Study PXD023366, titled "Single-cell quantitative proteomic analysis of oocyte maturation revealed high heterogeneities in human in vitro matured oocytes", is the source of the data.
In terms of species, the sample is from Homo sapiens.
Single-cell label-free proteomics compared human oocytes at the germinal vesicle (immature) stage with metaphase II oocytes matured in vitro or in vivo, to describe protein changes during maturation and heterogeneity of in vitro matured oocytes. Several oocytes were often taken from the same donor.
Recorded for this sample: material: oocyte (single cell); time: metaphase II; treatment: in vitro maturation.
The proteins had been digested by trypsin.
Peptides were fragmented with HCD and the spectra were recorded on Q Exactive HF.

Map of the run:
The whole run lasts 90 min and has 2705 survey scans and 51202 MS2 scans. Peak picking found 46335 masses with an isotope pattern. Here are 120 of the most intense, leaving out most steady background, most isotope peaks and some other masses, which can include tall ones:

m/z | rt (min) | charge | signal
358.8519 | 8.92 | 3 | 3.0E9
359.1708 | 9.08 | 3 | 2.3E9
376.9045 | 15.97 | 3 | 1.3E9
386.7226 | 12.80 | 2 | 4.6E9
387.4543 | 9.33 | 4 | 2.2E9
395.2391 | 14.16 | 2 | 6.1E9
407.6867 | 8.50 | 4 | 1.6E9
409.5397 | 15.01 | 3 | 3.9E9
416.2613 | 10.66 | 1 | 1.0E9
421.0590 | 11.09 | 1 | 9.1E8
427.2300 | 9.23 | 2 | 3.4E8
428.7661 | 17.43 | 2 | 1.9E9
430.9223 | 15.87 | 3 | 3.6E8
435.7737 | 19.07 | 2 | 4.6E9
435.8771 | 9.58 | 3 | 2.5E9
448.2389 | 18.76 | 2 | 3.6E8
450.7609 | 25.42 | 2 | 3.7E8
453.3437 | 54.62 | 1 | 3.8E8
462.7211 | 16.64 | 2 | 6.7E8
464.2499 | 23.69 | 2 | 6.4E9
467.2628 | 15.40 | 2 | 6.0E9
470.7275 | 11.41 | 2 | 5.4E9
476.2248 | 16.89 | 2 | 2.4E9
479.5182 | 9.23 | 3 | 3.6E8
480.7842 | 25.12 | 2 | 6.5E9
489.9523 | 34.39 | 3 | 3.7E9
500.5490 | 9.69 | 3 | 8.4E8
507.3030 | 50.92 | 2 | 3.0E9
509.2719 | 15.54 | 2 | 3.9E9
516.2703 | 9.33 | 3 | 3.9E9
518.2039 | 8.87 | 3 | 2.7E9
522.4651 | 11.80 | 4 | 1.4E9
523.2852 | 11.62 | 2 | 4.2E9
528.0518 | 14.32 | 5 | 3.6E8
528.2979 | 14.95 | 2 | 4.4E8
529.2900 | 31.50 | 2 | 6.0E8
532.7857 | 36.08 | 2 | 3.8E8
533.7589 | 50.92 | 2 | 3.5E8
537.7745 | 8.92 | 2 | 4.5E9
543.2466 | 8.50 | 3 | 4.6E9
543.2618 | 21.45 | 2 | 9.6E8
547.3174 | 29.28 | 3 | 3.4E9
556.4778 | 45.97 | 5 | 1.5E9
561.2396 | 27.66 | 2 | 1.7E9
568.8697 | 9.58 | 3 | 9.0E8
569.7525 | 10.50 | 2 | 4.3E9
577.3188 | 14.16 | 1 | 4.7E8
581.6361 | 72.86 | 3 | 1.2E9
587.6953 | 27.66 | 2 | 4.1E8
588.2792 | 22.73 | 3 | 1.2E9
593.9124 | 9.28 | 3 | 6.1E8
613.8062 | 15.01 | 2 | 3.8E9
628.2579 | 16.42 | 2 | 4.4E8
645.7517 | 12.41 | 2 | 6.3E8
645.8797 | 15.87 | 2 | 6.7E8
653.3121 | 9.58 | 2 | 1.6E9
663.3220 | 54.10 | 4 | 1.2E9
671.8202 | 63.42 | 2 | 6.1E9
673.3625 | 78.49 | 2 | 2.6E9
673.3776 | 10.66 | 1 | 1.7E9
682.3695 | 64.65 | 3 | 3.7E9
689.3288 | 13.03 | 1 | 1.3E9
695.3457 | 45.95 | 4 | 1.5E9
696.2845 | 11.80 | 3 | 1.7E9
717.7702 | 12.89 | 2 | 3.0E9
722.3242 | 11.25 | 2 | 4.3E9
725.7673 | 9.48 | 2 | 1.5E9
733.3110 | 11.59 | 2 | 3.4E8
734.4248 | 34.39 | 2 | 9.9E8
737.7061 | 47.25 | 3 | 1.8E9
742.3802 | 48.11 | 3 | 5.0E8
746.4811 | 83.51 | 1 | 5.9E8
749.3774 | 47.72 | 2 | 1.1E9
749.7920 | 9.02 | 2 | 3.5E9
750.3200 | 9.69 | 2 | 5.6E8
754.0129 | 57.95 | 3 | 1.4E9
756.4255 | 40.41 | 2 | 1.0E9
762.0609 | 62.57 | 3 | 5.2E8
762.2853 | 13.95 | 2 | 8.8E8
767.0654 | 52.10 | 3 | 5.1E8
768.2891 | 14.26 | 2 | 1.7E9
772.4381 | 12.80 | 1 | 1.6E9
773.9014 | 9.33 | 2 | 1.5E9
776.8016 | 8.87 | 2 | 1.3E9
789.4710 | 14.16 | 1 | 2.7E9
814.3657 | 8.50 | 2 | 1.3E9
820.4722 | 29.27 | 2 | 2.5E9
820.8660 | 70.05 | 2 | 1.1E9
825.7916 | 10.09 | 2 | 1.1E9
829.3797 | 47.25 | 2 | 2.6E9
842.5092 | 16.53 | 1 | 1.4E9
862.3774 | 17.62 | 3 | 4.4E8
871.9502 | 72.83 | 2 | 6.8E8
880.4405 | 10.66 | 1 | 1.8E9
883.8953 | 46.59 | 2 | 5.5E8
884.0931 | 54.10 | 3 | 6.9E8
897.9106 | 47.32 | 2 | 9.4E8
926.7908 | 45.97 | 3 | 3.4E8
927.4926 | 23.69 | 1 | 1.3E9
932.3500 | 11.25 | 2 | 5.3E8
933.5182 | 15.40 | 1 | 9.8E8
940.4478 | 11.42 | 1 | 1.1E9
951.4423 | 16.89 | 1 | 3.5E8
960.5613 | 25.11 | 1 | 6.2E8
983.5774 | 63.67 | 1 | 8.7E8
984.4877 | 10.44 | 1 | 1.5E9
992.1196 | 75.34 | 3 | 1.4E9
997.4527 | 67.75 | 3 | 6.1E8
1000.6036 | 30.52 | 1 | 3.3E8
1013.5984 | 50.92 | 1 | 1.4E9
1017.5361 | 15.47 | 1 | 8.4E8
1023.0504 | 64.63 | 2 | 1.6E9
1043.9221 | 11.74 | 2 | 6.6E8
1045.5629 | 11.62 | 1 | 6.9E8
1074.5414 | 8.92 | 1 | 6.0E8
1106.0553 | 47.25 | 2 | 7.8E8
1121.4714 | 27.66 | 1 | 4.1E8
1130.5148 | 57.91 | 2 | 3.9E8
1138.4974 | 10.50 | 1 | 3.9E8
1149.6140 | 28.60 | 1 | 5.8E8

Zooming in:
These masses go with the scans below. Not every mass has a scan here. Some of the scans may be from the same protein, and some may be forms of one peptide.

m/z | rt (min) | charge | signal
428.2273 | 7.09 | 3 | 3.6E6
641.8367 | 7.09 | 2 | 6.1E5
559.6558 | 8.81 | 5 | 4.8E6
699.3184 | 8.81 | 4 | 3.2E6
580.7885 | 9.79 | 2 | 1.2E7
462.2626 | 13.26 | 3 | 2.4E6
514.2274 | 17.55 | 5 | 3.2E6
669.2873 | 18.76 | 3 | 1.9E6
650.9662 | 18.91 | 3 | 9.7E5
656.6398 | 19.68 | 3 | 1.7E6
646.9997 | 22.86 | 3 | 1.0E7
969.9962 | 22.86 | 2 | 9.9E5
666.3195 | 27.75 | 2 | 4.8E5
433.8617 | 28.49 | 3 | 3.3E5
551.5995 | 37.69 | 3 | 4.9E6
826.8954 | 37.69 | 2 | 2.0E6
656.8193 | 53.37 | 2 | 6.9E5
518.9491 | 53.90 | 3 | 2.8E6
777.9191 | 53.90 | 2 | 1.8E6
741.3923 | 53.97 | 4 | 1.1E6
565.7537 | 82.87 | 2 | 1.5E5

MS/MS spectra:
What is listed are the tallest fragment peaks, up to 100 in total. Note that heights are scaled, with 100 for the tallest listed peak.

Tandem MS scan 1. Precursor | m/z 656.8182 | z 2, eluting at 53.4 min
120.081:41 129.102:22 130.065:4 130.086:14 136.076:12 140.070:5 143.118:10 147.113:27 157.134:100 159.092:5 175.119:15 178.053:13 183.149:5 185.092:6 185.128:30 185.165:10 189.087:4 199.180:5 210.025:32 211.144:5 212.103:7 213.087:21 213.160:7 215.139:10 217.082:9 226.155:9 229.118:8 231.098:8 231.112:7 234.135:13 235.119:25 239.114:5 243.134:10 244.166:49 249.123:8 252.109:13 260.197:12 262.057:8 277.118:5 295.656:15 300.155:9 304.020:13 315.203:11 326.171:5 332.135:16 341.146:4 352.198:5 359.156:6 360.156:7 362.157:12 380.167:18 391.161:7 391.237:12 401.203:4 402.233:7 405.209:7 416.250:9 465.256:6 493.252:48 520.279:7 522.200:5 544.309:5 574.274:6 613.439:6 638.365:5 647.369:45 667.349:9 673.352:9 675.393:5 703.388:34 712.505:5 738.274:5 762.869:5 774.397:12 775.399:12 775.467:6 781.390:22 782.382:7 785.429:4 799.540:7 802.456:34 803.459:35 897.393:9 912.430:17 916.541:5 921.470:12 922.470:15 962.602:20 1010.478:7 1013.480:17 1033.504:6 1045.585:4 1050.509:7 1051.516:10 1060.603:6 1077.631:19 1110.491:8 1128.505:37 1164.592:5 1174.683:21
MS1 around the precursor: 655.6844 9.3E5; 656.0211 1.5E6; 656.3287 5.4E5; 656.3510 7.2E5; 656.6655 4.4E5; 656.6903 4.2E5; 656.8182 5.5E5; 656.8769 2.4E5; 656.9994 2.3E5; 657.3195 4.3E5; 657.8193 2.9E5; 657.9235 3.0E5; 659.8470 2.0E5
Top candidate: ALDTMNFEMLK, 99%
Labelled peaks: y1 (147.11) | y2 (260.20) | y3 (391.24) | y4 (520.28) | y5 (667.35) | y6 (781.39) | y7 (912.43) | y8 (1013.48) | y9 (1128.51) | b2 (185.13) | b3 (300.16) | b4 (401.20) | y1-H2O (129.10) | y1-NH3 (130.09) | y9-H2O (1110.49) | a2 (157.13) | int. NFE (391.16) | int. MNFE (522.20) | Imm-F (120.08)

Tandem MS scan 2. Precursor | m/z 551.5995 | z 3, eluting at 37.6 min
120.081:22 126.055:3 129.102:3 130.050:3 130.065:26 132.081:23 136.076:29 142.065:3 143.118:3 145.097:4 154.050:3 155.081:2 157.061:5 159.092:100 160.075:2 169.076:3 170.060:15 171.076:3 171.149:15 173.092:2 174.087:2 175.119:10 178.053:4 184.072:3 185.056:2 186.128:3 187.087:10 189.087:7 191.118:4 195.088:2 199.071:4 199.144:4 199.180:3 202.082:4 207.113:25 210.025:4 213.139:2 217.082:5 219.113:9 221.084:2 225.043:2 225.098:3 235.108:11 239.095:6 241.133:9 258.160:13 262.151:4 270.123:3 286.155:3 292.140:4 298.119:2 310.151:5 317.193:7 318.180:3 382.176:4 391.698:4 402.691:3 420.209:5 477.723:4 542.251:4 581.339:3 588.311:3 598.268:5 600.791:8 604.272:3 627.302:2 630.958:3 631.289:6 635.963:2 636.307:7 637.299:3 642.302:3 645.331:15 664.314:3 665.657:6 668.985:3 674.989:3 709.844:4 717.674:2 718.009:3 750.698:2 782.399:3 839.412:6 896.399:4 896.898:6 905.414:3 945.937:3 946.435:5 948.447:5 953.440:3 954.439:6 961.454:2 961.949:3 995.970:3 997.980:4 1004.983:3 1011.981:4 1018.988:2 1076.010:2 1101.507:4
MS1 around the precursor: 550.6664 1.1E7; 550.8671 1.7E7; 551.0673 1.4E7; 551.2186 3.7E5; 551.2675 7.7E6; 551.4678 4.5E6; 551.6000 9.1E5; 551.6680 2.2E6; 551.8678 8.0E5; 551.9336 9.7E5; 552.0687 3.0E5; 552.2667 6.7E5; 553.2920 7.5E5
Top candidate: AYFAVFDGHGGVDAAR, 99%
Labelled peaks: y1 (175.12) | y3 (317.19) | y6 (588.31) | y7 (645.33) | y8(2+) (391.70) | y9 (839.41) | y9(2+) (420.21) | y10 (954.44) | y10(2+) (477.72) | y11 (1101.51) | y12(2+) (600.79) | y13(2+) (636.31) | y14(2+) (709.84) | b2 (235.11) | b3 (382.18) | y11-H2O(2+) (542.25) | y13-H2O(2+) (627.30) | a2 (207.11) | int. FAV (318.18) | Imm-F (120.08) | Imm-Y (136.08)

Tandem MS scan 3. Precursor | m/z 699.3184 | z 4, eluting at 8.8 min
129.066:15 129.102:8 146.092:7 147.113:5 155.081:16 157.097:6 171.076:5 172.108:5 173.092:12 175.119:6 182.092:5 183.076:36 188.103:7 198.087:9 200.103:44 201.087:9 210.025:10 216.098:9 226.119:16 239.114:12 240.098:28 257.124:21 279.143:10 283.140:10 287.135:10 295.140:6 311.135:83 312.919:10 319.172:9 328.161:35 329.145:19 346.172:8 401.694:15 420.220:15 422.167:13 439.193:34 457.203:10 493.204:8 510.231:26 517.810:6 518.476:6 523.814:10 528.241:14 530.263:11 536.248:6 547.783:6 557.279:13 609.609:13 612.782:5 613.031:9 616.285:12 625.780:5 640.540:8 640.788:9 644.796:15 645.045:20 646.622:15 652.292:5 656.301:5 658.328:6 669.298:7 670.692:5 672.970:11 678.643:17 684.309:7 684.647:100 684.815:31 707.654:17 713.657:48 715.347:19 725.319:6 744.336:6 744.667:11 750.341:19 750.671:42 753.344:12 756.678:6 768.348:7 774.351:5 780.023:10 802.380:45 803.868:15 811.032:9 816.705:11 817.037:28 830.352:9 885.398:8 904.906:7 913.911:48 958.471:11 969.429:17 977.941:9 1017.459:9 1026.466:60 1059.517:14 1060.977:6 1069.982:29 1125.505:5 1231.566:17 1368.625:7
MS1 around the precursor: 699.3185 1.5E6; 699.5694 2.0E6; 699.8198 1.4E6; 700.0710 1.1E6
Top candidate: EAQQAQSPQGYTHHGDTGVSGTHTGSR, 99%
Labelled peaks: y1 (175.12) | y3 (319.17) | y4 (420.22) | y5 (557.28) | y5(2+) (279.14) | y6 (658.33) | y7 (715.35) | y8 (802.38) | y8(2+) (401.69) | y10 (958.47) | y11 (1059.52) | y11(2+) (530.26) | y13 (1231.57) | y13(2+) (616.29) | y14 (1368.63) | y14(2+) (684.82) | y15(2+) (753.34) | y16(2+) (803.87) | y16(3+) (536.25) | y17(2+) (885.40) | y18(2+) (913.91) | y18(3+) (609.61) | y19(2+) (977.94) | y19(3+) (652.29) | y20(2+) (1026.47) | y20(3+) (684.65) | y21(2+) (1069.98) | y21(3+) (713.66) | y23(3+) (780.02) | b2 (201.09) | b3 (329.15) | b4 (457.20) | b5 (528.24) | b6 (656.30) | y15-H2O(2+) (744.34) | y18-H2O(2+) (904.91) | y19-NH3(2+) (969.43) | y20-H2O(2+) (1017.46) | y21-H2O(2+) (1060.98) | y22-NH3(2+) (1125.51) | b2-H2O (183.08) | b3-H2O (311.14) | b4-H2O (439.19) | b5-H2O (510.23) | b7-H2O (725.32) | a2 (173.09) | int. GV-CO (129.10) | int. GV (157.10) | int. AQ-CO (172.11) | int. QS-CO (188.10) | int. QS-H2O (198.09) | int. AQ (200.10) | int. QS (216.10) | int. PQ (226.12) | int. TH (239.11) | int. QQ (257.12) | int. PQG (283.14) | int. AQS (287.14) | int. AQQ (328.16) | int. PQGYTH (684.31)

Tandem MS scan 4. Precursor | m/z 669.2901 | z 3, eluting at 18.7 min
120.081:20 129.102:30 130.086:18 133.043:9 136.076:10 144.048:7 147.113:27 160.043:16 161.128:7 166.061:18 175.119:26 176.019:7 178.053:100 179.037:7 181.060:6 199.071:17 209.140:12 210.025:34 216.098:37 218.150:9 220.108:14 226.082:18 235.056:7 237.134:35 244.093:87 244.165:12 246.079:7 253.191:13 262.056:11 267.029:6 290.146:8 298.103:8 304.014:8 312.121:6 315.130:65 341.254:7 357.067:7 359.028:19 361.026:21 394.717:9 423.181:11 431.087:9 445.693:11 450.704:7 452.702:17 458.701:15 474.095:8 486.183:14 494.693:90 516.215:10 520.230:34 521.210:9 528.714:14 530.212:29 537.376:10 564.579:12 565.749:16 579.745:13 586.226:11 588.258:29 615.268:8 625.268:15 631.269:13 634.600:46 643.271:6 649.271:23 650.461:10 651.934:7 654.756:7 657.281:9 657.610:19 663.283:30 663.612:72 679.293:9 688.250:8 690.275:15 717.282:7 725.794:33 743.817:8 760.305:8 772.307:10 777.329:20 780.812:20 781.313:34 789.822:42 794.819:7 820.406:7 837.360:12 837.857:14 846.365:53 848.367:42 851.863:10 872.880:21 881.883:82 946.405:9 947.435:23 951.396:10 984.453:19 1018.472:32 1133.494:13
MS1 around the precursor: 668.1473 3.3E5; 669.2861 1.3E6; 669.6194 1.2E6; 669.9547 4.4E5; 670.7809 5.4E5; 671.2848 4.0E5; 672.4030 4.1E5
Top candidate: NEAIQAAHDAVAQEGQC(cam)R plus a potassium ion in place of a proton (+37.956 Da), site not determined, 90%
Labelled peaks: y1 (175.12) | y4 (520.23) | y5 (649.27) | y6 (777.33) | y7 (848.37) | y8 (947.44) | y9 (1018.47) | y10(2+) (586.23) | y11(2+) (654.76) | y12(2+) (690.28) | y13(2+) (725.79) | y14(2+) (789.82) | y15(2+) (846.37) | y15(3+) (564.58) | y16(2+) (881.88) | y16(3+) (588.26) | y17(2+) (946.41) | b2 (244.09) | b3 (315.13) | b9(2+) (494.69) | b10(2+) (530.21) | b11(2+) (579.75) | b12(2+) (615.27) | b13(2+) (679.29) | b14(2+) (743.82) | y5-H2O (631.27) | y6-NH3 (760.31) | y13-NH3(2+) (717.28) | y14-H2O(2+) (780.81) | y14-NH3(2+) (781.31) | y15-H2O(2+) (837.36) | y15-NH3(2+) (837.86) | y16-H2O(2+) (872.88) | b2-H2O (226.08) | b3-NH3 (298.10) | b9-NH3(2+) (486.18) | b10-H2O(2+) (521.21) | a2 (216.10) | parent-H2O(3+) (663.28) | parent-NH3(3+) (663.61) | Imm-C(cam) (133.04)

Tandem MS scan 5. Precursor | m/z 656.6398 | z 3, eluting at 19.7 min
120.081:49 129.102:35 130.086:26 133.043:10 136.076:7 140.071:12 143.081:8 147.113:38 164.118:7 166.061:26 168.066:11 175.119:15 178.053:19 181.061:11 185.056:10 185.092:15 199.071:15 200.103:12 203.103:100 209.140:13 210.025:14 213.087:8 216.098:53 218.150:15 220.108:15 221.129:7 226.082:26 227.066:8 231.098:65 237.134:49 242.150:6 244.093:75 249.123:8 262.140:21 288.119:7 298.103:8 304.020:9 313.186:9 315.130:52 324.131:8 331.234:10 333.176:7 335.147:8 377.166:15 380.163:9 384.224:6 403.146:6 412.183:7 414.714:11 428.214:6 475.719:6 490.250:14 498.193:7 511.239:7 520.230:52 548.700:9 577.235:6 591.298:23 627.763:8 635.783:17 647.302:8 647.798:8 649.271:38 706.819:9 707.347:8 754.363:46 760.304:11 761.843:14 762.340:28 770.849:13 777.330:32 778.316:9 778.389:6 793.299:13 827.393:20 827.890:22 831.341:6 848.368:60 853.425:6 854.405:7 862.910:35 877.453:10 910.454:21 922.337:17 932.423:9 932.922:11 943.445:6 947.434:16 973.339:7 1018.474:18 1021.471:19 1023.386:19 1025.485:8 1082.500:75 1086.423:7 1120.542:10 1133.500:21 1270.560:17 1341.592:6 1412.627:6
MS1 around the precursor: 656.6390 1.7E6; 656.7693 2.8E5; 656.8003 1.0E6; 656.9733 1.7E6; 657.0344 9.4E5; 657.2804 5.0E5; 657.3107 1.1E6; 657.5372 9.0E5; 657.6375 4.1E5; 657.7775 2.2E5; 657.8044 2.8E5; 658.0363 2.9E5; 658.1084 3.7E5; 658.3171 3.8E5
Compared with scan 4, this peptide measures about 37.95 Da lighter. The peaks in common include that scan's b3, y1, y4, y5, y6, y7, y8 and y9. Moved by the same mass, divided by the ion's charge: that scan's b9(2+) to 475.72, b10(2+) to 511.24, y11(2+) to 635.78, y13(2+) to 706.82, y14(2+) to 770.85.
Top candidate: NEAIQAAHDAVAQEGQC(cam)R, 99%
Labelled peaks: y1 (175.12) | y2 (335.15) | y4 (520.23) | y5 (649.27) | y6 (777.33) | y7 (848.37) | y8 (947.43) | y9 (1018.47) | y10 (1133.50) | y11 (1270.56) | y11(2+) (635.78) | y12 (1341.59) | y13 (1412.63) | y13(2+) (706.82) | y14(2+) (770.85) | y15(2+) (827.39) | y16(2+) (862.91) | b2 (244.09) | b3 (315.13) | b4 (428.21) | b9(2+) (475.72) | b10 (1021.47) | b10(2+) (511.24) | b11 (1120.54) | y6-NH3 (760.30) | y6-H2O(2+) (380.16) | y7-NH3 (831.34) | y14-H2O(2+) (761.84) | y14-NH3(2+) (762.34) | y16-NH3(2+) (854.41) | b2-H2O (226.08) | b2-NH3 (227.07) | b3-NH3 (298.10) | b9-H2O (932.42) | a2 (216.10) | int. AA (143.08) | int. QA (200.10) | int. IQ (242.15) | int. AIQ (313.19) | int. AHD (324.13) | int. AIQA (384.22) | Imm-C(cam) (133.04) | y15(2+) iso1 (827.89)

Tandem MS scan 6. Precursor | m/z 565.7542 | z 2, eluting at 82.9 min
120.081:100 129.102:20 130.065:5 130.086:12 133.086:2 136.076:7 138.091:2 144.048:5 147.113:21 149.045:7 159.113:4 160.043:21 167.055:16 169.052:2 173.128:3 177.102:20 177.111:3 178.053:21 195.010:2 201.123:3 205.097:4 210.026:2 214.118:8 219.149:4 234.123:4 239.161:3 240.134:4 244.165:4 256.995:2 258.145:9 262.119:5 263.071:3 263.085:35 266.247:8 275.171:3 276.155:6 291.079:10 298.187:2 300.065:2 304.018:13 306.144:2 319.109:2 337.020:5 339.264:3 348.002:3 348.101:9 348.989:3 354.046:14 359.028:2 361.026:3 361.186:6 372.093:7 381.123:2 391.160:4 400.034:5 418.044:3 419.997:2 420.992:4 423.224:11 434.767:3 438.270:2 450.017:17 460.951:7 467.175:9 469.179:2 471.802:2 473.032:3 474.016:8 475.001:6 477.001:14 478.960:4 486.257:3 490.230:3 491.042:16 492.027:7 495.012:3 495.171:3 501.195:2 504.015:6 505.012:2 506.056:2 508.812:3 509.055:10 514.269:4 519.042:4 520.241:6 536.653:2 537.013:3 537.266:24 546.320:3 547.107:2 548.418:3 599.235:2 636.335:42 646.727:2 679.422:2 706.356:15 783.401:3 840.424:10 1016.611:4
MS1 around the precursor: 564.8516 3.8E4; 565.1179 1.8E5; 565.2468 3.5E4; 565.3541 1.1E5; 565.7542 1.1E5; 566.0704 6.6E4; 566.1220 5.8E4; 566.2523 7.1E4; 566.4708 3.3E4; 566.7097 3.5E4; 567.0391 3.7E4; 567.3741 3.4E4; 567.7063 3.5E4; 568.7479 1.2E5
Top candidate: C(pyrocam)FGFVNFEK, 75%; else something unlisted, 25%
Labelled peaks: y1 (147.11) | y2 (276.16) | y3 (423.22) | y4 (537.27) | y5 (636.34) | y6 (783.40) | y7 (840.42) | b2 (291.08) | b3 (348.10) | b4 (495.17) | y1-H2O (129.10) | y1-NH3 (130.09) | y2-H2O (258.15) | y4-NH3 (520.24) | a2 (263.09) | a4 (467.18) | int. FVN (361.19) | int. NFE (391.16) | int. VNFE (490.23) | Imm-F (120.08)

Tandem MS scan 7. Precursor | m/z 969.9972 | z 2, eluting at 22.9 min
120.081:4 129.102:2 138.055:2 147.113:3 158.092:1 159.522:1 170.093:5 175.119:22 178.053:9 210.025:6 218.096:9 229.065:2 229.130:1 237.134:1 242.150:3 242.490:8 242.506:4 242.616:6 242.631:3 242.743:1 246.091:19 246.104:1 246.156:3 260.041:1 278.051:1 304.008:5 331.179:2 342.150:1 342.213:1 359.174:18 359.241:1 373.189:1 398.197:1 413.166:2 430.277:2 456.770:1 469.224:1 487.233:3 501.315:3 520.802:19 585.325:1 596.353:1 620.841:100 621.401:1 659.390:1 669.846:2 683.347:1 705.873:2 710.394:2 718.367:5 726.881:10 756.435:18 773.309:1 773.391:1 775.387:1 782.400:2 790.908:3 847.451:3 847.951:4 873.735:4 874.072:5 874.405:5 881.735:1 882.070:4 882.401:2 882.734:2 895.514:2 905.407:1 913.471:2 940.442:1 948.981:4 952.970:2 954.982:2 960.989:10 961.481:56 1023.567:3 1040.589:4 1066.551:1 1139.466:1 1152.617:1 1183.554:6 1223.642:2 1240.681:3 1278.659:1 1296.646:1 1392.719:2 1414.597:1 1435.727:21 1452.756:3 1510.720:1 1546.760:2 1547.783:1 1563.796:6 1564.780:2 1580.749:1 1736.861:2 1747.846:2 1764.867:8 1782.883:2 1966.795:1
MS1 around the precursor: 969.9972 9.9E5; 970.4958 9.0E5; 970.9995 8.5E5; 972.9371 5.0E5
Top candidate: NMIQPDAEQRPSAAALAR, 99%
Labelled peaks: y1 (175.12) | y2 (246.16) | y3 (359.24) | y4 (430.28) | y5 (501.32) | y8 (756.44) | y9(2+) (456.77) | y10 (1040.59) | y10(2+) (520.80) | y11(2+) (585.33) | y12 (1240.68) | y12(2+) (620.84) | y14 (1452.76) | y14(2+) (726.88) | y15(2+) (790.91) | y16(2+) (847.45) | b2 (246.09) | b3 (359.17) | b4 (487.23) | b10 (1183.55) | b15 (1580.75) | b17 (1764.87) | y1-NH3 (158.09) | y2-NH3 (229.13) | y3-NH3 (342.21) | y9-NH3 (895.51) | y10-NH3 (1023.57) | y11-NH3 (1152.62) | y12-NH3 (1223.64) | y13-NH3(2+) (669.85) | y14-NH3 (1435.73) | y14-NH3(2+) (718.37) | y15-NH3 (1563.80) | y15-NH3(2+) (782.40) | b2-NH3 (229.07) | b3-NH3 (342.15) | b4-H2O (469.22) | b17-NH3 (1747.85) | a2 (218.10) | a3 (331.18) | parent-H2O(2+) (960.99) | parent-NH3(2+) (961.48) | int. IQ (242.15) | int. MIQ (373.19) | int. PDAE (413.17) | y16(2+) iso1 (847.95)

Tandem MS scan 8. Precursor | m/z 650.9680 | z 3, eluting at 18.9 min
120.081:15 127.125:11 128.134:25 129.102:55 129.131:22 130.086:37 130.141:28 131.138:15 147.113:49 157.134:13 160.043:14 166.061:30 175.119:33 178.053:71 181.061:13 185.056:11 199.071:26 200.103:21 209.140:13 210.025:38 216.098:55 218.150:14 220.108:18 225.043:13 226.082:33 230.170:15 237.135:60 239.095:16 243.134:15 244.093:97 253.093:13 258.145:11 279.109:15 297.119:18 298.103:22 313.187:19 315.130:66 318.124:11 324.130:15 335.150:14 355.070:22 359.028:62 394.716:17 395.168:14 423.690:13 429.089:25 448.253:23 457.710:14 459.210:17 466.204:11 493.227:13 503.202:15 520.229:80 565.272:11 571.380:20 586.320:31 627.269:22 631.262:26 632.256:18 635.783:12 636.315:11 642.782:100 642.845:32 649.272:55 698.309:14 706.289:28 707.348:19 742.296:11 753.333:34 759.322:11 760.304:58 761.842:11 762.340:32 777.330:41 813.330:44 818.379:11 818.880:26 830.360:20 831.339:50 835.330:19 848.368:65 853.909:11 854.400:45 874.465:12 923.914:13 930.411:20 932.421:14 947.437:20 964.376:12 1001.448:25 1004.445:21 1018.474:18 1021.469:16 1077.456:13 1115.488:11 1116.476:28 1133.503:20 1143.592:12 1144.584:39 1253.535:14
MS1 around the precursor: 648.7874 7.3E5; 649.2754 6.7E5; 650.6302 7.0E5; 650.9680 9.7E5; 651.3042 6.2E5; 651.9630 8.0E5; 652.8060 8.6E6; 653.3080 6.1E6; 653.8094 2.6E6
Top candidate: no confident match

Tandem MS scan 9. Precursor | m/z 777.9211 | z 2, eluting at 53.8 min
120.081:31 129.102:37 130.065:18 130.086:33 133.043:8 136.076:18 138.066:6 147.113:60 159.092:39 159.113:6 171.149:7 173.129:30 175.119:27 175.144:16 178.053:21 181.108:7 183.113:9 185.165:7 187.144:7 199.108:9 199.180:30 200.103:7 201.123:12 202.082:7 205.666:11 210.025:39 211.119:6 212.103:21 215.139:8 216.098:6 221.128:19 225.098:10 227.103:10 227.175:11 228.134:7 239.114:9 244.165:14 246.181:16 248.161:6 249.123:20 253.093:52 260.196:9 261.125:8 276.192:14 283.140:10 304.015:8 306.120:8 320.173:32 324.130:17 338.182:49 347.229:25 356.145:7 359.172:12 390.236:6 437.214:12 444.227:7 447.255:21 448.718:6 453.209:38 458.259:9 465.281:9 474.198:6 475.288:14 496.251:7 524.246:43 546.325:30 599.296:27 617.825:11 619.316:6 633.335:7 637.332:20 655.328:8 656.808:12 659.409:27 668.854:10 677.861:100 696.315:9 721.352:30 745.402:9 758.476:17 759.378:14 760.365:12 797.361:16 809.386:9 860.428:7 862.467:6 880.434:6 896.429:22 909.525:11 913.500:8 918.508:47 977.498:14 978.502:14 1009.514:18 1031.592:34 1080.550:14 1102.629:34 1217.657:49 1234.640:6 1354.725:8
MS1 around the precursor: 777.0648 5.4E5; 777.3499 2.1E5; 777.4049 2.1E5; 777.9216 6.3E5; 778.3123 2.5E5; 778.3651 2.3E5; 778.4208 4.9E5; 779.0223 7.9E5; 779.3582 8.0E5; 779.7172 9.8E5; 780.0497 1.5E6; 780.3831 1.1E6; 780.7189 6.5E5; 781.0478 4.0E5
Top candidate: SLHDALC(cam)VLAQTVK, 99%
Labelled peaks: y1 (147.11) | y2 (246.18) | y3 (347.23) | y4 (475.29) | y5 (546.33) | y6 (659.41) | y7 (758.48) | y8 (918.51) | y9 (1031.59) | y10 (1102.63) | y11 (1217.66) | y12 (1354.73) | y12(2+) (677.86) | b2 (201.12) | b3 (338.18) | b4 (453.21) | b5 (524.25) | b6 (637.33) | b7 (797.36) | b8 (896.43) | b8(2+) (448.72) | b9 (1009.51) | b10 (1080.55) | b12(2+) (655.33) | y1-H2O (129.10) | y1-NH3 (130.09) | y4-NH3 (458.26) | y12-H2O(2+) (668.85) | b2-H2O (183.11) | b3-H2O (320.17) | b6-H2O (619.32) | b9-H2O(2+) (496.25) | a2 (173.13) | int. AQ (200.10) | int. HD-CO (225.10) | int. HD (253.09) | int. HDA (324.13) | int. LHDA (437.21) | int. ALC(cam)V (444.23) | Imm-C(cam) (133.04)

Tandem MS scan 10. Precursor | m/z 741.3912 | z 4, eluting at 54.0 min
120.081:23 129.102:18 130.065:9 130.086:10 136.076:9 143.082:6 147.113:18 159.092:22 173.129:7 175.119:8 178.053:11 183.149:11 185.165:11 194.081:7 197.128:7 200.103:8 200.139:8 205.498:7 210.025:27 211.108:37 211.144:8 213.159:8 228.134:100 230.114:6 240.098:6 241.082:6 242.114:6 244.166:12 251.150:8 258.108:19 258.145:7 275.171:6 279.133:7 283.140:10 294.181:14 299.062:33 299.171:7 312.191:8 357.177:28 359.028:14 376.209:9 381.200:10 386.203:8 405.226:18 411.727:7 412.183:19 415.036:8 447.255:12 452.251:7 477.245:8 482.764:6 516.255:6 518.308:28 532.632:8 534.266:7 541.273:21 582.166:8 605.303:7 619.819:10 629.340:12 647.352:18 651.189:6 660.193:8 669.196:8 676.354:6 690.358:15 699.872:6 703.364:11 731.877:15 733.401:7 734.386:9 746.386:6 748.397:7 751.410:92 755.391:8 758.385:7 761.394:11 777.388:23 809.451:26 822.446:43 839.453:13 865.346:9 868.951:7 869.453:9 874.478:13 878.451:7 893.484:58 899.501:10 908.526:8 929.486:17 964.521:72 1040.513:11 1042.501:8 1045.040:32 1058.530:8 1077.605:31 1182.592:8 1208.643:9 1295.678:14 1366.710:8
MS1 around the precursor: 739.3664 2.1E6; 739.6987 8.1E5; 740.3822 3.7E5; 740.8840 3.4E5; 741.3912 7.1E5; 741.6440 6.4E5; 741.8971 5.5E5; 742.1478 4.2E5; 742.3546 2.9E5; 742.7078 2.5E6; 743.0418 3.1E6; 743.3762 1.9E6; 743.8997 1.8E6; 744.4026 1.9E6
Top candidate: VQEPAVHIPGQEPLTASMLAAAPLHEQK, 99%
Labelled peaks: y1 (147.11) | y2 (275.17) | y4 (541.27) | y6 (751.41) | y6(2+) (376.21) | y7 (822.45) | y7(2+) (411.73) | y8 (893.48) | y9 (964.52) | y9(2+) (482.76) | y10 (1077.61) | y11 (1208.64) | y12 (1295.68) | y13 (1366.71) | y14(2+) (734.39) | y16(2+) (839.45) | y20(2+) (1045.04) | b2 (228.13) | b3 (357.18) | b7 (761.39) | b7(2+) (381.20) | b8 (874.48) | b14(2+) (748.40) | y1-H2O (129.10) | y1-NH3 (130.09) | y2-NH3 (258.15) | y3-H2O (386.20) | y6-H2O (733.40) | b2-NH3 (211.11) | b17-H2O(2+) (868.95) | a2 (200.14) | int. AA (143.08) | int. IP-CO (183.15) | int. IP (211.14) | int. QE-CO (230.11) | int. QE-H2O (240.10) | int. HI (251.15) | int. QE (258.11) | int. PGQ (283.14) | int. PLT-H2O (294.18) | int. PLT (312.19) | int. PAVH (405.23) | int. PGQE (412.18) | int. PLHE (477.25) | int. PAVHI (518.31) | int. PLHEQ (605.30) | b17-H2O(2+) iso1 (869.45)

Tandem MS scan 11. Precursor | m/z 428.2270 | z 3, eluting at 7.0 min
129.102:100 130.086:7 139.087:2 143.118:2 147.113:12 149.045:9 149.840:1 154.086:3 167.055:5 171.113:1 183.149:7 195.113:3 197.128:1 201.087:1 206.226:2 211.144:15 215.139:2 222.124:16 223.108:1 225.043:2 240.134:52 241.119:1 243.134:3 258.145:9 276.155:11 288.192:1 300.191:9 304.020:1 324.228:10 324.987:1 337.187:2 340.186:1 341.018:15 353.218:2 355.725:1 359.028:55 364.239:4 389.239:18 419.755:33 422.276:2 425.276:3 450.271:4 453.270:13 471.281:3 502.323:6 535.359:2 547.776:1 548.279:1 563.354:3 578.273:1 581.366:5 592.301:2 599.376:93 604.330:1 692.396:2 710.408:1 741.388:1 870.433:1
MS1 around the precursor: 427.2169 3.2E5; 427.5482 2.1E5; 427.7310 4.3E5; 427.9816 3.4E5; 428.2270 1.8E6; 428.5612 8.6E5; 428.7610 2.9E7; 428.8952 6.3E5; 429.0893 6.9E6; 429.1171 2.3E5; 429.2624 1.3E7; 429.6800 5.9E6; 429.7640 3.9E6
Top candidate: VAEIEHAEKEK, 90%
Labelled peaks: y1 (147.11) | y2 (276.16) | y5 (604.33) | y6 (741.39) | y7 (870.43) | y10(2+) (592.30) | b2 (171.11) | y1-H2O (129.10) | y1-NH3 (130.09) | y2-H2O (258.15) | y9-H2O(2+) (547.78) | a2 (143.12) | y9-H2O(2+) iso1 (548.28)

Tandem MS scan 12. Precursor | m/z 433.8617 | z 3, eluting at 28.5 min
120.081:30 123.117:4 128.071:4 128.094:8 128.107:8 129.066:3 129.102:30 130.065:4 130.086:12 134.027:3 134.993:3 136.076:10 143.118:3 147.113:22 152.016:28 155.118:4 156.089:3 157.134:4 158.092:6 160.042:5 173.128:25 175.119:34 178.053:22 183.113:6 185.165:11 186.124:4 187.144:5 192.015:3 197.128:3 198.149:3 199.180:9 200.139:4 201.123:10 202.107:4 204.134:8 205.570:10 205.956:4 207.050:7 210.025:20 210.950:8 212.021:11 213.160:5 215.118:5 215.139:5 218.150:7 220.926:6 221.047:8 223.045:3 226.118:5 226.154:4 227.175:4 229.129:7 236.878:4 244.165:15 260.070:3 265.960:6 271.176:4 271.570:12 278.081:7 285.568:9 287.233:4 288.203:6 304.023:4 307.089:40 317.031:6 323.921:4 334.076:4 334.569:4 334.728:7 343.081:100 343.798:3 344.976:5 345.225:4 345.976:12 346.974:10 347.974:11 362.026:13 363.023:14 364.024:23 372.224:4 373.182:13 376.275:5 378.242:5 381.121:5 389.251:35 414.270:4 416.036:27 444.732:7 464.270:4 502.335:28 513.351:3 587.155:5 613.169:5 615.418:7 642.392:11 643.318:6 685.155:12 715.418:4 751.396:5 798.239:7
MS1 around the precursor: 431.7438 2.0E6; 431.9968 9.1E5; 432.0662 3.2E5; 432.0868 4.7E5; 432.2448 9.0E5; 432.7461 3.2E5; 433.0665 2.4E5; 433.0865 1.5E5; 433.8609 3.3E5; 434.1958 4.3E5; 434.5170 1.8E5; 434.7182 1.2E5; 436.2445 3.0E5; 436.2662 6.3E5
Top candidate: C(cam)AGNEDIITLR plus a calcium ion in place of two protons (+37.947 Da), site not determined, 40%; else something unlisted, 60%
Labelled peaks: y1 (175.12) | y2 (288.20) | y3 (389.25) | y4 (502.34) | y5 (615.42) | b6 (685.16) | b7 (798.24) | y1-NH3 (158.09) | y2-NH3 (271.18) | y3-NH3 (372.22) | y3-H2O(2+) (186.12)

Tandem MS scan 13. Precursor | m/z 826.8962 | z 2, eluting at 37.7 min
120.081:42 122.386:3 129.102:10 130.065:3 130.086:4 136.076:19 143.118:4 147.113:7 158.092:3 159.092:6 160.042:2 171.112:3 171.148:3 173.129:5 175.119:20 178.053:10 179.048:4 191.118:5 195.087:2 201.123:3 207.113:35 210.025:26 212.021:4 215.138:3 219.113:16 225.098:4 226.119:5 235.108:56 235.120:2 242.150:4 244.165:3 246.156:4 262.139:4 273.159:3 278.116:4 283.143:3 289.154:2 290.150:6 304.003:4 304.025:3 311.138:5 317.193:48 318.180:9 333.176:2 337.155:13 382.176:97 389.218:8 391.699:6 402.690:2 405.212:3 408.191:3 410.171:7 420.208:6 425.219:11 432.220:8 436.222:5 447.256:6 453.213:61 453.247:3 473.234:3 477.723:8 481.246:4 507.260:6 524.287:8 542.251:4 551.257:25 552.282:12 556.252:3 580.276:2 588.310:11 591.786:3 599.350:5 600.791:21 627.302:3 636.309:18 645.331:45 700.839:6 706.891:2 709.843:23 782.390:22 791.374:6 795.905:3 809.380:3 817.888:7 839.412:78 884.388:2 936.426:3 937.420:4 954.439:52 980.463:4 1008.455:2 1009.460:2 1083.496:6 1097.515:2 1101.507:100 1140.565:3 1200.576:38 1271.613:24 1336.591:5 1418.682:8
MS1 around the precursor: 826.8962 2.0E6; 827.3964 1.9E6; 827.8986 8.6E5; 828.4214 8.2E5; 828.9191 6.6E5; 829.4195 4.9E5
Same neutral mass as scan 2, at another charge and at about the same time. Shared peaks include scan 2's y9, y9(2+), y10, y10(2+), y11, y12(2+), y13(2+) and y14(2+).
Top candidate: AYFAVFDGHGGVDAAR, 99%
Labelled peaks: y1 (175.12) | y2 (246.16) | y3 (317.19) | y4 (432.22) | y6 (588.31) | y7 (645.33) | y8 (782.39) | y8(2+) (391.70) | y9 (839.41) | y9(2+) (420.21) | y10 (954.44) | y10(2+) (477.72) | y11 (1101.51) | y11(2+) (551.26) | y12 (1200.58) | y12(2+) (600.79) | y13 (1271.61) | y13(2+) (636.31) | y14 (1418.68) | y14(2+) (709.84) | y15(2+) (791.37) | b2 (235.11) | b3 (382.18) | b4 (453.21) | b5 (552.28) | b9 (1008.46) | b13 (1336.59) | y1-NH3 (158.09) | y10-H2O (936.43) | y10-NH3 (937.42) | y11-H2O (1083.50) | y11-H2O(2+) (542.25) | y12-H2O(2+) (591.79) | y13-H2O(2+) (627.30) | y14-H2O(2+) (700.84) | a2 (207.11) | a4 (425.22) | a5 (524.29) | a9 (980.46) | parent-H2O(2+) (817.89) | int. AV-CO (143.12) | int. AV (171.11) | int. FA-CO (191.12) | int. GH (195.09) | int. FA (219.11) | int. YF-CO (283.14) | int. YF (311.14) | int. FAV (318.18) | int. YFAV (481.25) | Imm-F (120.08) | Imm-Y (136.08) | b9 iso1 (1009.46)

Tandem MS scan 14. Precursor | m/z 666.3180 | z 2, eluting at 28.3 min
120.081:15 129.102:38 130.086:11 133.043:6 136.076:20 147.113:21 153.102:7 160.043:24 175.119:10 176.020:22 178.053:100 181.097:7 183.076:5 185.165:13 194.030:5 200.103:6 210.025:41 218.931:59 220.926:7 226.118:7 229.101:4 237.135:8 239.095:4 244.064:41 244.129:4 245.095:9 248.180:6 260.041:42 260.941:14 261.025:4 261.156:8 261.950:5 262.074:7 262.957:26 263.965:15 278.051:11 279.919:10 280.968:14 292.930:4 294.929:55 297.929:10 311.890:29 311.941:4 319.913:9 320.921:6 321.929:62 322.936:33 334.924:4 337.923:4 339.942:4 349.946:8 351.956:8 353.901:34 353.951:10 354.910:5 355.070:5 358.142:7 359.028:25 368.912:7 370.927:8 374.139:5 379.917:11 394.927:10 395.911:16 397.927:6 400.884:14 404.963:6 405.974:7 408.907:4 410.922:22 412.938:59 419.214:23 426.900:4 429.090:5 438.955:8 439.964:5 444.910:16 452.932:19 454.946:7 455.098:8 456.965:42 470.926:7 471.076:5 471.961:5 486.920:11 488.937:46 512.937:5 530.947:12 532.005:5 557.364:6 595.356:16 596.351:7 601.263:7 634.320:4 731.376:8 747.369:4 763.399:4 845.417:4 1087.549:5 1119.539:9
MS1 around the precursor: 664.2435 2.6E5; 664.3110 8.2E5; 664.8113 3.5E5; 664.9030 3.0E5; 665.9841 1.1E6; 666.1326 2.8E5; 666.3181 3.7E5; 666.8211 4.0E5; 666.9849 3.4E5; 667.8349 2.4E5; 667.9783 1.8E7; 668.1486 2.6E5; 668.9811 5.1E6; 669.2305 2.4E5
Top candidate: PM(ox)EINPEMLNK, 75%; else something unlisted, 25%
Labelled peaks: y1 (147.11) | y2 (261.16) | y5 (634.32) | y6 (731.38) | y7 (845.42) | y9 (1087.55) | b2 (245.10) | b3 (374.14) | b5 (601.26) | y1-H2O (129.10) | y1-NH3 (130.09) | y2-NH3 (244.13) | b2-CH4SO (181.10)

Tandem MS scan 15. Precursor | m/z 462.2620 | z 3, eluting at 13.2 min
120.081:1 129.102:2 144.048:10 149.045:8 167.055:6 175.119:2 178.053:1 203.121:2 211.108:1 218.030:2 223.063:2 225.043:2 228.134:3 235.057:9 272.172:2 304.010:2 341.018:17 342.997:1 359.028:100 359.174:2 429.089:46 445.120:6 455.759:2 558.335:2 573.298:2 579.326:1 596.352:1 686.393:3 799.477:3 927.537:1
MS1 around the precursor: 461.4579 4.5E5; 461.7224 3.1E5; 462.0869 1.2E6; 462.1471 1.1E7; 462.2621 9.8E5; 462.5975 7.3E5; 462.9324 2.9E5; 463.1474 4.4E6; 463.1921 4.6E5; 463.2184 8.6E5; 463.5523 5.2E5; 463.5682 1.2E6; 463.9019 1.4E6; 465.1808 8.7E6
Top candidate: VQMVQLQSAKPR, 90%
Labelled peaks: y1 (175.12) | y2 (272.17) | y5 (558.34) | y6 (686.39) | y7 (799.48) | y8 (927.54) | y10(2+) (579.33) | b2 (228.13) | b3 (359.17) | y8-NH3(2+) (455.76) | b2-NH3 (211.11)

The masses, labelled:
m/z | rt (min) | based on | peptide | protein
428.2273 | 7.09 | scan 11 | VAEIEHAEKEK | CCT2
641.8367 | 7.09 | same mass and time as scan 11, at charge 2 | VAEIEHAEKEK | CCT2
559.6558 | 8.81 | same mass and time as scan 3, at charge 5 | EAQQAQSPQGYTHHGDTGVSGTHTGSR | WEE2
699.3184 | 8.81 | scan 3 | EAQQAQSPQGYTHHGDTGVSGTHTGSR | WEE2
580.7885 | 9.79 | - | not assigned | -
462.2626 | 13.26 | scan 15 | VQMVQLQSAKPR | PATL2
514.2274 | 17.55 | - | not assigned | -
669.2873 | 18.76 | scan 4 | NEAIQAAHDAVAQEGQC(cam)R and a potassium ion in place of a proton (+37.956 Da), position not fixed by the fragments | UCHL1
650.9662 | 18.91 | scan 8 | not assigned | -
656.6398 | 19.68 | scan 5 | NEAIQAAHDAVAQEGQC(cam)R | UCHL1
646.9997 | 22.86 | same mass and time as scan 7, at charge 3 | NMIQPDAEQRPSAAALAR | WEE2
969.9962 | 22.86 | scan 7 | NMIQPDAEQRPSAAALAR | WEE2
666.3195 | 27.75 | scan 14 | PM(ox)EINPEMLNK (uncertain) | UCHL1, if the peptide is right
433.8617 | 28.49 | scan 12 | C(cam)AGNEDIITLR, carrying a calcium ion in place of two protons (+37.947 Da) at an undetermined site (only a guess) | PCNA, if the peptide is right
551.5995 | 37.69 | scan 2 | AYFAVFDGHGGVDAAR | PPM1F
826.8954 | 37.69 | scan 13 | AYFAVFDGHGGVDAAR | PPM1F
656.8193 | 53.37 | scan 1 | ALDTMNFEMLK | PABPC1L
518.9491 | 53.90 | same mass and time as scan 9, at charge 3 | SLHDALC(cam)VLAQTVK | CCT2
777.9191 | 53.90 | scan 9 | SLHDALC(cam)VLAQTVK | CCT2
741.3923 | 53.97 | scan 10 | VQEPAVHIPGQEPLTASMLAAAPLHEQK | PABPC1L
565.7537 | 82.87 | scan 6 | C(pyrocam)FGFVNFEK (uncertain) | PABPC1L, if the peptide is right

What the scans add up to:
- Scans 1 and 10: 2 peptides of Polyadenylate-binding protein 1-like (PABPC1L, Q4VXU2). These scans cover residues 68-78 and 523-550 of its 619 residues. Scan 6 may belong here too.
- Scans 3 and 7: 2 peptides of Wee1-like protein kinase 2 (WEE2, P0C1S8). These scans cover residues 465-482 and 516-542 of its 567 residues.
- Scans 9 and 11: 2 peptides of T-complex protein 1 subunit beta (CCT2, P78371). These scans cover residues 264-274 and 389-402 of its 535 residues.